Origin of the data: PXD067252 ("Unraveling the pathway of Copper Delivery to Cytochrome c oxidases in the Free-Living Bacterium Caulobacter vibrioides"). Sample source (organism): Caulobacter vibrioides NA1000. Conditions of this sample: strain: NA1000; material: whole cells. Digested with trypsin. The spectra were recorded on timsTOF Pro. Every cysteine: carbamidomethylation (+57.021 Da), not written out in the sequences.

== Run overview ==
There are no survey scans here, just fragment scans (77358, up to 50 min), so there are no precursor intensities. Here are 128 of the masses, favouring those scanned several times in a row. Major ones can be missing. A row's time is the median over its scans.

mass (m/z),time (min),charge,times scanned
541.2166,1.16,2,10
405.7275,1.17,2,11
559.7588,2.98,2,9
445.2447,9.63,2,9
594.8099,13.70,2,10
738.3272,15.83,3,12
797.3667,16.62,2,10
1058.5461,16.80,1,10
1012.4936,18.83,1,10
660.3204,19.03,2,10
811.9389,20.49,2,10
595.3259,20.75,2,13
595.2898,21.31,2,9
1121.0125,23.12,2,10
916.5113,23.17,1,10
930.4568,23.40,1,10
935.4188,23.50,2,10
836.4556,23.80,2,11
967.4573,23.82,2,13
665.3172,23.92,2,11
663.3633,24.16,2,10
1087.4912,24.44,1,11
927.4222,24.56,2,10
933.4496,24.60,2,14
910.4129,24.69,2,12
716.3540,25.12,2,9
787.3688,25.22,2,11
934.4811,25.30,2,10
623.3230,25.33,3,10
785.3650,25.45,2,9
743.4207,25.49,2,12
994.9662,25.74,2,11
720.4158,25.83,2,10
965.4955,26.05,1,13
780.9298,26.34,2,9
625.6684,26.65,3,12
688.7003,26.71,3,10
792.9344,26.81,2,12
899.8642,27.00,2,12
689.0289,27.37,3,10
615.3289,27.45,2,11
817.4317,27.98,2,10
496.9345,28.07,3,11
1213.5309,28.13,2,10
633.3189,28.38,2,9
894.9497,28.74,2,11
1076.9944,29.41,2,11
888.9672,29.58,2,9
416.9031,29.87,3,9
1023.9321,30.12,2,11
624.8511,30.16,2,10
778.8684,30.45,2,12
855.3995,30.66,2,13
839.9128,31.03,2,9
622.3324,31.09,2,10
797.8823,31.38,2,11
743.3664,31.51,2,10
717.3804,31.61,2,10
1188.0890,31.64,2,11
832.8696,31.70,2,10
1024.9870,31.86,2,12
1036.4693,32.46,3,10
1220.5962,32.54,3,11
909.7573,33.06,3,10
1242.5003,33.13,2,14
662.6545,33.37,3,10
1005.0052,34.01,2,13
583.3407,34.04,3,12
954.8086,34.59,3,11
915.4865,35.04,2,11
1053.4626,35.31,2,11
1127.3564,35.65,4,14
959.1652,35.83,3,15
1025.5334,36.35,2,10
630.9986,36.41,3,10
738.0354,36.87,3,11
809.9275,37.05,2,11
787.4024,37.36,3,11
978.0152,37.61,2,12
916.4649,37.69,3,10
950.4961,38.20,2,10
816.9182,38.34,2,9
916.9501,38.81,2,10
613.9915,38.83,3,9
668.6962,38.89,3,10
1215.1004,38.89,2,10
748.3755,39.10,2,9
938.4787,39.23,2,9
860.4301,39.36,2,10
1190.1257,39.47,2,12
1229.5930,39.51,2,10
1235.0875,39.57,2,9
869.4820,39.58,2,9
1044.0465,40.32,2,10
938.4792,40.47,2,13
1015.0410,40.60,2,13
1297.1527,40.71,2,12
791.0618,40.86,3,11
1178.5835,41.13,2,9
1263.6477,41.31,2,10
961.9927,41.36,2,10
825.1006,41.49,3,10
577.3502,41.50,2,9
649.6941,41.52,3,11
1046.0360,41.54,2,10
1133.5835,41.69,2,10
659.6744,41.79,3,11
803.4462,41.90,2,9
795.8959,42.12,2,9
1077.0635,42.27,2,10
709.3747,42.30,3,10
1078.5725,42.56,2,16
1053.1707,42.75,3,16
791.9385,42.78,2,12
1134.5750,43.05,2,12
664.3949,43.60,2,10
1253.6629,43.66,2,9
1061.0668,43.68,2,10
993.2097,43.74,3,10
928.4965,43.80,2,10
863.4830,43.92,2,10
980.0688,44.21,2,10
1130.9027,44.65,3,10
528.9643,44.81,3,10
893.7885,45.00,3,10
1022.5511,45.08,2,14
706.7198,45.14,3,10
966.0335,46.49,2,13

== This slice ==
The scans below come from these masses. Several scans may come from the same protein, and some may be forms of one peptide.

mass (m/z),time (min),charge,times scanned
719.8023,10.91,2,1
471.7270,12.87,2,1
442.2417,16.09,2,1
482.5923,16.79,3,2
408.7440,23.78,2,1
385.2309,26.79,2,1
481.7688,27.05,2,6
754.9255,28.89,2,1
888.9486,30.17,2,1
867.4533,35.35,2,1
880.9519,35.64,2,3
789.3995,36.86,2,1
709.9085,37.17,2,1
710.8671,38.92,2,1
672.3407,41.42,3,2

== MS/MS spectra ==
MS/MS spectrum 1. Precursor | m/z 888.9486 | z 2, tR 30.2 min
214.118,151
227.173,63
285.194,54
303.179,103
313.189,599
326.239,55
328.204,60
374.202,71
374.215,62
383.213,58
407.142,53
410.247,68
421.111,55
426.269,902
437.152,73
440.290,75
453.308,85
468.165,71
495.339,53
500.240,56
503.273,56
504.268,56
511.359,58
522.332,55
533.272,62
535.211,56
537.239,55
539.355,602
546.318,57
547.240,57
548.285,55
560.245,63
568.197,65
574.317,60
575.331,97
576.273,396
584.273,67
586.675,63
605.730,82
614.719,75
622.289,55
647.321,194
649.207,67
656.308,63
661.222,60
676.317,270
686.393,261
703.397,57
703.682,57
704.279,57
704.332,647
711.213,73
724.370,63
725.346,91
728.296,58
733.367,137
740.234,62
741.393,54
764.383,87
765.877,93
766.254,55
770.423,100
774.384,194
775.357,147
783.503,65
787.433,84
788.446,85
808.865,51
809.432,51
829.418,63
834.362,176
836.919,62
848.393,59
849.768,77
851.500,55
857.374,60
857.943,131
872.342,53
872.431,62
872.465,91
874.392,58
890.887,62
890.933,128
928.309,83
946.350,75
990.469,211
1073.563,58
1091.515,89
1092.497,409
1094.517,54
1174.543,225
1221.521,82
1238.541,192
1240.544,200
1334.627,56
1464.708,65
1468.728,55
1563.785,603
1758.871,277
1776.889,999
Proposed sequence: NVVLIM[Oxidation]TTNAGASDAQR - 0.99
From: ATP-dependent clp protease ATP-binding subunit ClpA (clpA, A0A0H3C9D6)
Fragment matches:
  303.179 y2
  374.215 y3
  576.273 y5
  647.321 y6
  704.332 y7
  775.357 y8
  990.469 y10
  1091.515 y11
  1238.541 y12
  676.317 y13^2
  1464.708 y14
  1563.785 y15
  214.118 b2
  313.189 b3
  426.269 b4
  539.355 b5
  686.393 b6
  787.433 b7
  1073.563 b10
  1174.543 y12-CH4SO
  1221.521 y12-NH3
  1334.627 y13-NH3
  522.332 b5-NH3
  770.423 b7-NH3
  285.194 a3
  511.359 a5
  1776.889 p

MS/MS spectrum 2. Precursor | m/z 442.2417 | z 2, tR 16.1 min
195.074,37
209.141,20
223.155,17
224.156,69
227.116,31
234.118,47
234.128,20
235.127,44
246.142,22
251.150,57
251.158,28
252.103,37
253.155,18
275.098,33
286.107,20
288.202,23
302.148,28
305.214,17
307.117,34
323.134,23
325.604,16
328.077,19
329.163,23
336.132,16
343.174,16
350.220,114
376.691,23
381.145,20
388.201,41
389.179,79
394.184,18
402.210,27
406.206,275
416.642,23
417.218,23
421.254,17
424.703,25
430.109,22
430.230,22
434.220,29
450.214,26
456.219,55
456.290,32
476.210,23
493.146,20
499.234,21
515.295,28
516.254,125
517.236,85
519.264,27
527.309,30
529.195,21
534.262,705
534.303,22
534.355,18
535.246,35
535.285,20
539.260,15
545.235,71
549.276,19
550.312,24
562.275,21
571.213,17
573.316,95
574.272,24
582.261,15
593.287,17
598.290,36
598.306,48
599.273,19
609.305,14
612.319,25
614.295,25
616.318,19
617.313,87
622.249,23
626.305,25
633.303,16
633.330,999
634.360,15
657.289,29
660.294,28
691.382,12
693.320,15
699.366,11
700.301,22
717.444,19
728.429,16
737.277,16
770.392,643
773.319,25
Proposed sequence: IHVQSSGR - 0.95
From: ATP-dependent clp protease ATP-binding subunit ClpA (clpA, A0A0H3C9D6)
Fragment matches:
  406.206 y4
  534.262 y5
  633.330 y6
  770.392 y7
  251.150 b2
  350.220 b3
  302.148 y3-NH3
  388.201 y4-H2O
  389.179 y4-NH3
  516.254 y5-H2O
  517.236 y5-NH3
  376.691 y7-H2O^2
  223.155 a2

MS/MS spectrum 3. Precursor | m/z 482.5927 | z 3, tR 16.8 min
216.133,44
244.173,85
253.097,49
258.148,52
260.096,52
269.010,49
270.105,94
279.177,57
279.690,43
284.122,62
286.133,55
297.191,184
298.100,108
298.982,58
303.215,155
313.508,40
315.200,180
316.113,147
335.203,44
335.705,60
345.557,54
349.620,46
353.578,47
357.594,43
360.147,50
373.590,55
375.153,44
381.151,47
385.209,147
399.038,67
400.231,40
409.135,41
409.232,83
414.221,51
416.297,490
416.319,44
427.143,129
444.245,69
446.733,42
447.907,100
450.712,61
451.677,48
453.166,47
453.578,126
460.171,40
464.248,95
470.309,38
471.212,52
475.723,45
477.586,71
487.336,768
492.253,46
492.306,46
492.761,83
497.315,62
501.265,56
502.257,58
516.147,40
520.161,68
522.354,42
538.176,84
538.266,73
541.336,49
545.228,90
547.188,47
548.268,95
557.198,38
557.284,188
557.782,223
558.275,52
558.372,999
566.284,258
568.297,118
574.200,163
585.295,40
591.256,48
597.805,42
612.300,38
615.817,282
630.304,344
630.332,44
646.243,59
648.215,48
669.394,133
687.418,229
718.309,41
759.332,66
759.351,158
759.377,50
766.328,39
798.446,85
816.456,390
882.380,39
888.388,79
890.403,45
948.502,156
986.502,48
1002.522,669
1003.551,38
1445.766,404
Proposed sequence: SKVEGEEEAALKR - 0.99
From: ATP-dependent clp protease ATP-binding subunit ClpA (clpA, A0A0H3C9D6)
Fragment matches:
  303.215 y2
  416.297 y3
  487.336 y4
  244.173 y4^2
  558.372 y5
  279.690 y5^2
  687.418 y6
  816.456 y7
  1002.522 y9
  566.284 y10^2
  615.817 y11^2
  453.578 y12^3
  216.133 b2
  315.200 b3
  444.245 b4
  501.265 b5
  630.304 b6
  759.351 b7
  888.388 b8
  470.309 y4-NH3
  541.336 y5-NH3
  669.394 y6-H2O
  335.203 y6-H2O^2
  798.446 y7-H2O
  464.248 y8-H2O^2
  492.761 y9-H2O^2
  557.284 y10-H2O^2
  557.782 y10-NH3^2
  297.191 b3-H2O
  612.300 b6-H2O
  471.212 b9-H2O^2
  1445.766 p
  298.100 int(EGE-H2O)
  316.113 int(EGE)
  385.209 int(EAAL)

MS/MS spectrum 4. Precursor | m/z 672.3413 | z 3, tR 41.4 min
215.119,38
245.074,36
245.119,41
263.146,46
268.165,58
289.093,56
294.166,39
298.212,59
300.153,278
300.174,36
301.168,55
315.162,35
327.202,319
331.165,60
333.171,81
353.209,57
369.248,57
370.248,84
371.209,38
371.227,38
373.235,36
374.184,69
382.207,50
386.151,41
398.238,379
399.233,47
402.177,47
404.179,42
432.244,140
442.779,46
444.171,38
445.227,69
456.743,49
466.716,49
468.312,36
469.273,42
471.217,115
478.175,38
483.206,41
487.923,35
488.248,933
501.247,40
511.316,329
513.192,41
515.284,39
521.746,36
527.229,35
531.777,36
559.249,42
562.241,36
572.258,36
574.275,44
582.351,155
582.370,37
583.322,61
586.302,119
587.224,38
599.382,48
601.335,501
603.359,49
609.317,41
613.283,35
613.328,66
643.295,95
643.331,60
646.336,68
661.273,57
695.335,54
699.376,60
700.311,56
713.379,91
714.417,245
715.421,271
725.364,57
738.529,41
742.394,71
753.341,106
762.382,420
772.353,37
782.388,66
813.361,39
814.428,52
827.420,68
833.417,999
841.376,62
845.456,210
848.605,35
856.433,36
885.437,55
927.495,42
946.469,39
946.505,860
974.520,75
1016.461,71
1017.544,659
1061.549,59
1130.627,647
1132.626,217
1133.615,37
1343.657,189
Proposed sequence: AIDVIDEAGASQMLLPESR - 0.90
From: ATP-dependent clp protease ATP-binding subunit ClpA (clpA, A0A0H3C9D6)
Fragment matches:
  488.248 y4
  601.335 y5
  301.168 y5^2
  714.417 y6
  845.456 y7
  300.153 b3
  827.420 b8
  471.217 y4-NH3
  583.322 y5-H2O
  586.302 y11-NH3^2
  609.317 b6-H2O
Further peaks fit a co-eluting peptide: NVLAIACGIVEGK, charge 2, m/z 672.37; its peaks: b3 327.202, b4 398.238, y4 432.244, b7 742.394, y7 762.382, y8 833.417, y9 946.505, y10 1017.544, y11 1130.627

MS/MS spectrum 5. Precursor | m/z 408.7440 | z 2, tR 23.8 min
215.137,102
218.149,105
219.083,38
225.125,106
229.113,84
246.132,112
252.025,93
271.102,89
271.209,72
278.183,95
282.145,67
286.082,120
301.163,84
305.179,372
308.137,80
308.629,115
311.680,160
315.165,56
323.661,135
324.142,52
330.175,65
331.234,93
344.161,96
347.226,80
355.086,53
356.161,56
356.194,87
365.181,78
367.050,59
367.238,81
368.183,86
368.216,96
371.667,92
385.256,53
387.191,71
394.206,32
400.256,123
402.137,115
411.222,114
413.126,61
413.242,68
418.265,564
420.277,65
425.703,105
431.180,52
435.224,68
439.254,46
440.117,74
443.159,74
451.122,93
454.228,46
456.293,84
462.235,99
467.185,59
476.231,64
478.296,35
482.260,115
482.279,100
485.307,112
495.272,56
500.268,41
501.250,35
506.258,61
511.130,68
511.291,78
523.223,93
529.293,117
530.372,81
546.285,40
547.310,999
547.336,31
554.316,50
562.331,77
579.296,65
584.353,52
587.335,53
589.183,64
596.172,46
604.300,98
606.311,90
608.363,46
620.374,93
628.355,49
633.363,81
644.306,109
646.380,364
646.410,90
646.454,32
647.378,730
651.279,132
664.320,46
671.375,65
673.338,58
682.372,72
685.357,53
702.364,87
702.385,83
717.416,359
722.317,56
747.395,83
Proposed sequence: VAVELSAK - 0.99
From: ATP-dependent clp protease ATP-binding subunit ClpA (clpA, A0A0H3C9D6)
Fragment matches:
  218.149 y2
  305.179 y3
  418.265 y4
  547.310 y5
  646.380 y6
  717.416 y7
  400.256 y4-H2O
  529.293 y5-H2O
  628.355 y6-H2O
  413.242 int(AVEL)

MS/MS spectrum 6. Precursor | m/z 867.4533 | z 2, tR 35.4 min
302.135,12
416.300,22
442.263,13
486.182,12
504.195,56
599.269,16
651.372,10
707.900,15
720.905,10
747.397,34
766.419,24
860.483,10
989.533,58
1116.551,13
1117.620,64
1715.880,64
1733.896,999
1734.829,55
Proposed sequence: SDTEALKELESDLKR - 0.99
From: ATP-dependent clp protease ATP-binding subunit ClpA (clpA, A0A0H3C9D6)
Fragment matches:
  416.300 y3
  747.397 y6
  860.483 y7
  989.533 y8
  1117.620 y9
  651.372 y11^2
  766.419 y13^2
  504.195 b5
  1116.551 b10
  486.182 b5-H2O
  599.269 b6-H2O
  1733.896 p
  302.135 int(TEA)
  442.263 int(EALK)

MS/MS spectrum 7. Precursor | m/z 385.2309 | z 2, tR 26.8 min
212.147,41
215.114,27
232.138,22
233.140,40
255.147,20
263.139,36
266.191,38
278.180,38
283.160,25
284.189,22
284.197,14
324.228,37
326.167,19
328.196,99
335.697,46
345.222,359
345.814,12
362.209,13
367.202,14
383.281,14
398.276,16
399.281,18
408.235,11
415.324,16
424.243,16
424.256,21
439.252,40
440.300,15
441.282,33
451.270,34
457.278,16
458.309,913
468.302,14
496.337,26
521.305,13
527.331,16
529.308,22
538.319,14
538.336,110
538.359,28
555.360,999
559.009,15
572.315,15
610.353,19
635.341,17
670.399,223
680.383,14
Proposed sequence: VDPLIGR - 0.99
From: ATP-dependent clp protease ATP-binding subunit ClpA (clpA, A0A0H3C9D6)
Fragment matches:
  232.138 y2
  345.222 y3
  458.309 y4
  555.360 y5
  278.180 y5^2
  670.399 y6
  335.697 y6^2
  538.319 b5
  215.114 y2-NH3
  328.196 y3-NH3
  441.282 y4-NH3
  538.336 y5-NH3
  284.197 int(LIG)
  324.228 int(PLI)
  326.167 int(DPL)
  439.252 int(DPLI)

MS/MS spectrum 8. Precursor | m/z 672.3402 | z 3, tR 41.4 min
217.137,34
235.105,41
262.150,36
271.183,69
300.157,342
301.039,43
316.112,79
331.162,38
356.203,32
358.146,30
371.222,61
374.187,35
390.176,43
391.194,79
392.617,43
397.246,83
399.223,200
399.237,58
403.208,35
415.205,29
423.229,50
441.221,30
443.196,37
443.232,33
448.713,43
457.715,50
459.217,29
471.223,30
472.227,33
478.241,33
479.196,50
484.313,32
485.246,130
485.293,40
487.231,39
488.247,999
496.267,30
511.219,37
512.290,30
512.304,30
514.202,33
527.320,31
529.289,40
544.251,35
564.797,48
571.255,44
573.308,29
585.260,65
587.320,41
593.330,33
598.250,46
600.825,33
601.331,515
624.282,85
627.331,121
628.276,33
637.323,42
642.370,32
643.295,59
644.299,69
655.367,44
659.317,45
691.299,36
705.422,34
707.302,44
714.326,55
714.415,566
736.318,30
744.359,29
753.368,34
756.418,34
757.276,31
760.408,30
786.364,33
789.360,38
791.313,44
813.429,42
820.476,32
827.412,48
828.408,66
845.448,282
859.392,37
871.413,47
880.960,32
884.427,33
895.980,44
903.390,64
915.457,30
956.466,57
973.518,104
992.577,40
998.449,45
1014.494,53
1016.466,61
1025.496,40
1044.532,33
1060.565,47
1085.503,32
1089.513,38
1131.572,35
Same precursor as scan 4 and at about the same time. Recurring here: scan 4's b3, b8, y4, y5, y6 and y7.
Proposed sequence: AIDVIDEAGASQMLLPESR - 0.99
From: ATP-dependent clp protease ATP-binding subunit ClpA (clpA, A0A0H3C9D6)
Fragment matches:
  262.150 y2
  391.194 y3
  488.247 y4
  601.331 y5
  714.415 y6
  845.448 y7
  423.229 y7^2
  973.518 y8
  1060.565 y9
  1131.572 y10
  300.157 b3
  399.223 b4
  512.304 b5
  627.331 b6
  827.412 b8
  884.427 b9
  471.223 y4-NH3
  484.313 a5
  316.112 int(DEA)

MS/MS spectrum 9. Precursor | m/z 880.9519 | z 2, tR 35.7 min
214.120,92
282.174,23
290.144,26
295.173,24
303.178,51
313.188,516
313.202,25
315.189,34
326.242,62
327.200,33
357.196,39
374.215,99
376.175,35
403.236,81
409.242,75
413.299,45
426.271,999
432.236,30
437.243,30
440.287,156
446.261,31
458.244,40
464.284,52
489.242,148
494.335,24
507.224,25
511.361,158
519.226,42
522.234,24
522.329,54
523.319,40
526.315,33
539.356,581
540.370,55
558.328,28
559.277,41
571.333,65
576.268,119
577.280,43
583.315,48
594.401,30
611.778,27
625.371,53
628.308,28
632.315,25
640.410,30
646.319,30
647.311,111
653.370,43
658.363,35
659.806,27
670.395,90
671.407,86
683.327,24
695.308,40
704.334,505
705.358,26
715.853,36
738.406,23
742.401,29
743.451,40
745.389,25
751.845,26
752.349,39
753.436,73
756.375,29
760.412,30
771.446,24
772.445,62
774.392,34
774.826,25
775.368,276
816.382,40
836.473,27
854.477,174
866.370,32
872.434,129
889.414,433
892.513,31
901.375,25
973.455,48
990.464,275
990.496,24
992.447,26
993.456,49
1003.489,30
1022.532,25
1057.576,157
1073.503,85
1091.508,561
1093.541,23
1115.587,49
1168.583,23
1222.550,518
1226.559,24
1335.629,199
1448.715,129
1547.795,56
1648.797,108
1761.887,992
Against scan 1, this peptide measures about 15.99 Da lighter. The peaks in common include that scan's y2, y3, y5, y6, y7, y8, y10 and y11. Shifted by that mass: that scan's b6 to 670.395, b7 to 771.446, b10 to 1057.576, y12 to 1222.550, y14 to 1448.715.
Proposed sequence: NVVLIMTTNAGASDAQR - 0.99
From: ATP-dependent clp protease ATP-binding subunit ClpA (clpA, A0A0H3C9D6)
Fragment matches:
  303.178 y2
  374.215 y3
  489.242 y4
  576.268 y5
  647.311 y6
  704.334 y7
  775.368 y8
  889.414 y9
  990.464 y10
  1091.508 y11
  1222.550 y12
  611.778 y12^2
  1335.629 y13
  1448.715 y14
  1547.795 y15
  774.392 y15^2
  214.120 b2
  313.188 b3
  426.271 b4
  539.356 b5
  670.395 b6
  771.446 b7
  1057.576 b10
  1073.503 y11-H2O
  659.806 y13-NH3^2
  715.853 y14-H2O^2
  295.173 b3-H2O
  409.242 b4-NH3
  522.329 b5-NH3
  653.370 b6-NH3
  753.436 b7-H2O
  854.477 b8-H2O
  511.361 a5
  743.451 a7
  872.434 p-NH3^2
  326.242 int(VLI)
Further peaks fit a co-eluting peptide: LPGYSQLTFGDHDAIK, charge 2, m/z 881.45; its peaks: y4 446.261, b6 646.319, y9 1003.489, y15 1648.797

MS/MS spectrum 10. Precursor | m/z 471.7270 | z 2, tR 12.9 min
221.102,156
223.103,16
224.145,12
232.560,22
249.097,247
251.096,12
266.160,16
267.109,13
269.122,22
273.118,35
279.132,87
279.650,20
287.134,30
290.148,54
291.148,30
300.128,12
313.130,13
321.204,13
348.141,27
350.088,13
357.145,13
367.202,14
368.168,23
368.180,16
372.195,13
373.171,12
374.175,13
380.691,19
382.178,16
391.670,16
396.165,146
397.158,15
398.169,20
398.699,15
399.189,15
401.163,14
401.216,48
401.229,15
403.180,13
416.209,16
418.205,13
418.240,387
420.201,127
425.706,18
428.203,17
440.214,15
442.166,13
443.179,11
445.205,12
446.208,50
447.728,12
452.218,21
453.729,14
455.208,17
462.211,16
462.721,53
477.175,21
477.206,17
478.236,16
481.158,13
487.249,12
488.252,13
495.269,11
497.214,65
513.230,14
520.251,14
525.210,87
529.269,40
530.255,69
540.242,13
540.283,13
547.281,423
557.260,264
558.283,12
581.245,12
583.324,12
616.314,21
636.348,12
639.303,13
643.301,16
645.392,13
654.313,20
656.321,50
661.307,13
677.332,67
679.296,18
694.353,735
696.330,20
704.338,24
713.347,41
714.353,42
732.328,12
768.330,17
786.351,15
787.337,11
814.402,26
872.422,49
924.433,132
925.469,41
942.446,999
Proposed sequence: [Gln->pyro-Glu]-QHFEKDR - 0.99
From: ATP-dependent clp protease ATP-binding subunit ClpA (clpA, A0A0H3C9D6)
Fragment matches:
  290.148 y2
  418.240 y3
  547.281 y4
  694.353 y5
  416.209 y6^2
  249.097 b2
  396.165 b3
  525.210 b4
  768.330 b6
  273.118 y2-NH3
  401.216 y3-NH3
  529.269 y4-H2O
  530.255 y4-NH3
  677.332 y5-NH3
  221.102 a2
  368.168 a3
  497.214 a4
  462.721 p-H2O^2
  942.446 p
  373.171 int(EKD)
Further peaks fit a co-eluting peptide: AGTGVHGMGR, charge 2, m/z 471.73; its peaks: b4 287.134, y4 420.201, y5 557.260, y7 713.347, y8 814.402

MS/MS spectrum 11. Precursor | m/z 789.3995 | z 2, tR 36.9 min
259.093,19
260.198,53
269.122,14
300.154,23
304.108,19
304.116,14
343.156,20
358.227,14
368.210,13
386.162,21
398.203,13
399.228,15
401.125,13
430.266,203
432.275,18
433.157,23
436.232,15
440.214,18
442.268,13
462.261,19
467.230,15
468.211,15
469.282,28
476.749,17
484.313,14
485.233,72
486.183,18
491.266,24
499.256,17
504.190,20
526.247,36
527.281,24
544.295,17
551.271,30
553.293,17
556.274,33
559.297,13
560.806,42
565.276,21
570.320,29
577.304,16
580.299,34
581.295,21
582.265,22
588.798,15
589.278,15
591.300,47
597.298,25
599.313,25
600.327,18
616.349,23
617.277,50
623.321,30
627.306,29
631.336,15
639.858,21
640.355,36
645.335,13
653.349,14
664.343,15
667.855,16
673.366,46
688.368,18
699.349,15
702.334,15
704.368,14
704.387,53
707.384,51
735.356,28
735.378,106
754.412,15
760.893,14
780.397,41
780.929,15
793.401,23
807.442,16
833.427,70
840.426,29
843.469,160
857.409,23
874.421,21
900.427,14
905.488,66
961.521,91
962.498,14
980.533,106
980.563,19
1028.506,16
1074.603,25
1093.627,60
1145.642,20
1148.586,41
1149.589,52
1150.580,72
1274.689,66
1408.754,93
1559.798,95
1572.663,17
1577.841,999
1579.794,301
Against scan 6, the neutral mass is about 156.11 Da lighter. Shared peaks include that scan's b5. Shifted by that mass: scan 6's y3 to 260.198 (y2 here), y6 to 591.300 (y5 here), y7 to 704.387 (y6 here), y8 to 833.427 (y7 here), y9 to 961.521 (y8 here).
Proposed sequence: SDTEALKELESDLK - 0.90
From: ATP-dependent clp protease ATP-binding subunit ClpA (clpA, A0A0H3C9D6)
Fragment matches:
  260.198 y2
  462.261 y4
  591.300 y5
  704.387 y6
  833.427 y7
  961.521 y8
  1074.603 y9
  1145.642 y10
  1274.689 y11
  688.368 y12^2
  304.116 b3
  433.157 b4
  504.190 b5
  617.277 b6
  874.421 b8
  486.183 b5-H2O
  780.397 p-H2O^2
Further peaks fit a co-eluting peptide: AVENALHGLGWPSVK, charge 2, m/z 789.42; its peaks: b3 300.154, y4 430.266, b5 485.233, y5 616.349, y6 673.366, b7 735.378, y8 843.469, b9 905.488, y9 980.533, b11 1148.586

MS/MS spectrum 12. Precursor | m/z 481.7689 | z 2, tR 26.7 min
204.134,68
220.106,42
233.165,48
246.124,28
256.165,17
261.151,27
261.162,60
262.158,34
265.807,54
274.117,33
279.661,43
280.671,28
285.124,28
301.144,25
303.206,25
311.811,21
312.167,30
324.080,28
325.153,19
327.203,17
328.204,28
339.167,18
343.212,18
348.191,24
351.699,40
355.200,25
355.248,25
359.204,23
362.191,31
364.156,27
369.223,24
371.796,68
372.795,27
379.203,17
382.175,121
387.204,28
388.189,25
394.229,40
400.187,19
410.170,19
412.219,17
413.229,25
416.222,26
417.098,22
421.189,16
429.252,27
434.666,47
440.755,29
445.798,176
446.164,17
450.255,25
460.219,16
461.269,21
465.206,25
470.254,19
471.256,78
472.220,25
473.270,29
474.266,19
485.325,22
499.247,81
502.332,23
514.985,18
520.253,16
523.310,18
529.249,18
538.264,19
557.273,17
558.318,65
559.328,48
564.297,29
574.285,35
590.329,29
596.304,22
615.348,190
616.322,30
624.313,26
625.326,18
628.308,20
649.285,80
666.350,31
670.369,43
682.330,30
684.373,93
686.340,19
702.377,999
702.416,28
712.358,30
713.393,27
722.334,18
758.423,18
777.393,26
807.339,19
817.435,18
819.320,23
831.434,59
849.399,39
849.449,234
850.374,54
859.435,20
Proposed sequence: LFSGPTGVGK - 0.99
From: ATP-dependent clp protease ATP-binding subunit ClpA (clpA, A0A0H3C9D6)
Fragment matches:
  204.134 y2
  303.206 y3
  461.269 y5
  558.318 y6
  279.661 y6^2
  615.348 y7
  702.377 y8
  351.699 y8^2
  849.449 y9
  261.162 b2
  348.191 b3
  684.373 y8-H2O
  831.434 y9-H2O
  416.222 y9-H2O^2
  387.204 b4-H2O
  233.165 a2
  355.200 int(PTGV)
  412.219 int(PTGVG)

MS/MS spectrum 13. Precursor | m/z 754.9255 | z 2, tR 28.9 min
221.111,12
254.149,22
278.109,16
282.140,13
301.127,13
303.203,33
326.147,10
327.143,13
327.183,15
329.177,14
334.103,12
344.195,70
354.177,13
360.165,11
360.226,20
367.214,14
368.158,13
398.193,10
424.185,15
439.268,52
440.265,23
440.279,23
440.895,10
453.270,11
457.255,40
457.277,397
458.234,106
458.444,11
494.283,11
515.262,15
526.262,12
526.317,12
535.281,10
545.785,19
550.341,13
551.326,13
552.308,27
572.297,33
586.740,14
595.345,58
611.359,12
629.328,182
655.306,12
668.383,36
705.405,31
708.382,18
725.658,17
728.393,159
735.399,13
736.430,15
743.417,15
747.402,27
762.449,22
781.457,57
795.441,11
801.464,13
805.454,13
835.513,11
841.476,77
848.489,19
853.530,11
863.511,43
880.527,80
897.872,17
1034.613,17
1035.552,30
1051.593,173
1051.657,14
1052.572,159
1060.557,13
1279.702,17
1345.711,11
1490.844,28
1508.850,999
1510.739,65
Proposed sequence: TKNNPLLVGDPGVGK - 0.99
From: ATP-dependent clp protease ATP-binding subunit ClpA (clpA, A0A0H3C9D6)
Fragment matches:
  303.203 y3
  360.226 y4
  457.277 y5
  572.297 y6
  629.328 y7
  728.393 y8
  841.476 y9
  526.317 y11^2
  1279.702 y13
  344.195 b3
  458.234 b4
  668.383 b6
  781.457 b7
  880.527 b8
  1052.572 b10
  863.511 b8-NH3
  1035.552 b10-NH3
  1345.711 b14-NH3
  1508.850 p
  254.149 int(PGV)
  326.147 int(NNP)
  595.345 int(PLLVGD)

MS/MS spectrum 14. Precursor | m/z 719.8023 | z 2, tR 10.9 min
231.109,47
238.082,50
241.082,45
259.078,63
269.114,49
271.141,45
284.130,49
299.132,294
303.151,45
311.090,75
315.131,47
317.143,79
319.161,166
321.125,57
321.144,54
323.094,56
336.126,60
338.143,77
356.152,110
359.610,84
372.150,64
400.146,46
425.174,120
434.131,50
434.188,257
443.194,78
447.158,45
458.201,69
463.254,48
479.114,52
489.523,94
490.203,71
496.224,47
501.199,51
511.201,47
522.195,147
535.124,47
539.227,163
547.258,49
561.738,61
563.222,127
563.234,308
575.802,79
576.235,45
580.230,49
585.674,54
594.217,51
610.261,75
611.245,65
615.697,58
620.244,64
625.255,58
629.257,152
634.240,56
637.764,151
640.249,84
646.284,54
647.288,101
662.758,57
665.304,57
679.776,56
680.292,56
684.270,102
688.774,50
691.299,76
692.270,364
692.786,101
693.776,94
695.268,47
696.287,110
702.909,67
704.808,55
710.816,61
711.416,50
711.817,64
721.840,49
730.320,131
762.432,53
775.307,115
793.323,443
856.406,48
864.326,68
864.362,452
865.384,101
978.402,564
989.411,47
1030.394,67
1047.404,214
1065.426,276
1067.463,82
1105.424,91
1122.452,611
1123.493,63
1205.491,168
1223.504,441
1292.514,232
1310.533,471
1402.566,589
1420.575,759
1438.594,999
Proposed sequence: GASTGSNATEEDGDK - 0.99
From: ATP-dependent clp protease ATP-binding subunit ClpA (clpA, A0A0H3C9D6)
Fragment matches:
  319.161 y3
  434.188 y4
  563.234 y5
  692.270 y6
  793.323 y7
  864.362 y8
  978.402 y9
  1065.426 y10
  1122.452 y11
  561.738 y11^2
  1223.504 y12
  1310.533 y13
  691.299 y14^2
  317.143 b4
  646.284 b8
  775.307 y7-H2O
  1047.404 y10-H2O
  1105.424 y11-NH3
  1205.491 y12-H2O
  1292.514 y13-H2O
  299.132 b4-H2O
  356.152 b5-H2O
  443.194 b6-H2O
  629.257 b8-NH3
  1438.594 p

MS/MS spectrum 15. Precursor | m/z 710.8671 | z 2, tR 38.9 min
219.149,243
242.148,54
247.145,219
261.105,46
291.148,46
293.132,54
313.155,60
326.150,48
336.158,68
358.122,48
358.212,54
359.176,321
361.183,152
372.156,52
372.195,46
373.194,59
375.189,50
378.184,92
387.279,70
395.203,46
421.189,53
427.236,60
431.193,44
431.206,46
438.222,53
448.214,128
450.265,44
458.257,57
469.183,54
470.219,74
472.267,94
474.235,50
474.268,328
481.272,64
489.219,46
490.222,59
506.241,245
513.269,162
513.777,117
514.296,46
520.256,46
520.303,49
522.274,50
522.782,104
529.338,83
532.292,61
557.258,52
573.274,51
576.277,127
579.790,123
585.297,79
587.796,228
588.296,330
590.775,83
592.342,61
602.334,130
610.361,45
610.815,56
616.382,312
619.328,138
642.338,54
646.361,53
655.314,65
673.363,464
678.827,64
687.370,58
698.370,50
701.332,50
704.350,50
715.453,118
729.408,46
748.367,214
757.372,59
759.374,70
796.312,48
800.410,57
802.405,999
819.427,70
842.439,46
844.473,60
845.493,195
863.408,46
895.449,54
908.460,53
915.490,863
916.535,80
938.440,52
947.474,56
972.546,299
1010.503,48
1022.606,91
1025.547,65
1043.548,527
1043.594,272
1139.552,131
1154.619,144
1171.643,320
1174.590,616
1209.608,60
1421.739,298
Proposed sequence: FVMQLEAQLADR - 0.99
From: ATP-dependent clp protease ATP-binding subunit ClpA (clpA, A0A0H3C9D6)
Fragment matches:
  361.183 y3
  474.268 y4
  673.363 y6
  802.405 y7
  915.490 y8
  1043.548 y9
  522.274 y9^2
  1174.590 y10
  587.796 y10^2
  247.145 b2
  378.184 b3
  506.241 b4
  619.328 b5
  748.367 b6
  947.474 b8
  585.297 y5-NH3
  1025.547 y9-H2O
  513.269 y9-H2O^2
  489.219 b4-NH3
  219.149 a2
  242.148 int(QL)
  359.176 int(VMQ)
  588.296 y10^2+i
Further peaks fit a co-eluting peptide: FTQAGAEVSALLGR, charge 2, m/z 710.38; its peaks: b6 576.277, y6 616.382, y10 972.546, y12 1171.643

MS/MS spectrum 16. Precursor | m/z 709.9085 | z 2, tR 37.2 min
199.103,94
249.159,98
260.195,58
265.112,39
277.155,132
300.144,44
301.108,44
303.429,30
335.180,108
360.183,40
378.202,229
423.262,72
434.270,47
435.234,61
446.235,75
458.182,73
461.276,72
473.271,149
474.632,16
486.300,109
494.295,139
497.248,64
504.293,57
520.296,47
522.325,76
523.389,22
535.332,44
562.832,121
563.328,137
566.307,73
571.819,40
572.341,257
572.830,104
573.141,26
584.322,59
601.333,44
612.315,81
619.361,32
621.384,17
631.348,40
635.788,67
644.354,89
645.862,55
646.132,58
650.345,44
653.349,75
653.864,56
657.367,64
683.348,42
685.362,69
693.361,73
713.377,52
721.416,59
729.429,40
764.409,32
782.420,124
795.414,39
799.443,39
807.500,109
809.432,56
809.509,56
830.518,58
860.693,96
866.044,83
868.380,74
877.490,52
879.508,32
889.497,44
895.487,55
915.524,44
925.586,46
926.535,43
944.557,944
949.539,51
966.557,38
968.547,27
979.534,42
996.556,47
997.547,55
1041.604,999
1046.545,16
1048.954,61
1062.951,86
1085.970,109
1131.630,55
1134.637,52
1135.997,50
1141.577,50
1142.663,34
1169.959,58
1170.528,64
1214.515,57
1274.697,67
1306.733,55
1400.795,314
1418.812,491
Proposed sequence: LYTPHVTLAYLK - 0.99
From: RNA 2',3'-cyclic phosphodiesterase (CCNA_03776, A0A0H3CE05)
Fragment matches:
  260.195 y2
  423.262 y3
  494.295 y4
  807.500 y7
  944.557 y8
  1041.604 y9
  1142.663 y10
  277.155 b2
  378.202 b3
  612.315 b5
  996.556 b9
  926.535 y8-H2O
  562.832 y10-H2O^2
  563.328 y10-NH3^2
  644.354 y11-H2O^2
  693.361 b6-H2O
  249.159 a2
  584.322 a5
  1418.812 p
  435.234 int(TPHV)
  461.276 int(LAYL)
  619.361 int(PHVTLA)

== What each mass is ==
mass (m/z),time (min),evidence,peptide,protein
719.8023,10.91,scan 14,GASTGSNATEEDGDK,clpA
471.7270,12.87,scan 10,[Gln->pyro-Glu]-QHFEKDR,clpA
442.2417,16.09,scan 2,IHVQSSGR,clpA
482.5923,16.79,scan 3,SKVEGEEEAALKR,clpA
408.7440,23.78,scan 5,VAVELSAK,clpA
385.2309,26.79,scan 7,VDPLIGR,clpA
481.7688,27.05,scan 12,LFSGPTGVGK,clpA
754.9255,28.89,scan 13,TKNNPLLVGDPGVGK,clpA
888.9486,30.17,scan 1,NVVLIM[Oxidation]TTNAGASDAQR,clpA
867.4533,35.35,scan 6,SDTEALKELESDLKR,clpA
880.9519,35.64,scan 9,NVVLIMTTNAGASDAQR,clpA
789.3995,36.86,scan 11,SDTEALKELESDLK,clpA
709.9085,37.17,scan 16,LYTPHVTLAYLK,"RNA 2',3'-cyclic phosphodiesterase (A0A0H3CE05)"
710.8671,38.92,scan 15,FVMQLEAQLADR,clpA
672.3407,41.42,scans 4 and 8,AIDVIDEAGASQMLLPESR,clpA

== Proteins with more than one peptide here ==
- Scans 1, 2, 3, 4, 5, 6, 7, 8, 9, 10, 11, 12, 13, 14 and 15: 13 peptides of ATP-dependent clp protease ATP-binding subunit ClpA (clpA, A0A0H3C9D6). These scans cover residues 94-101, 157-171, 197-203, 218-232, 341-347, 392-399, 410-428, 456-470, 504-513, 610-626, 634-646 and 677-688 of its 776 residues.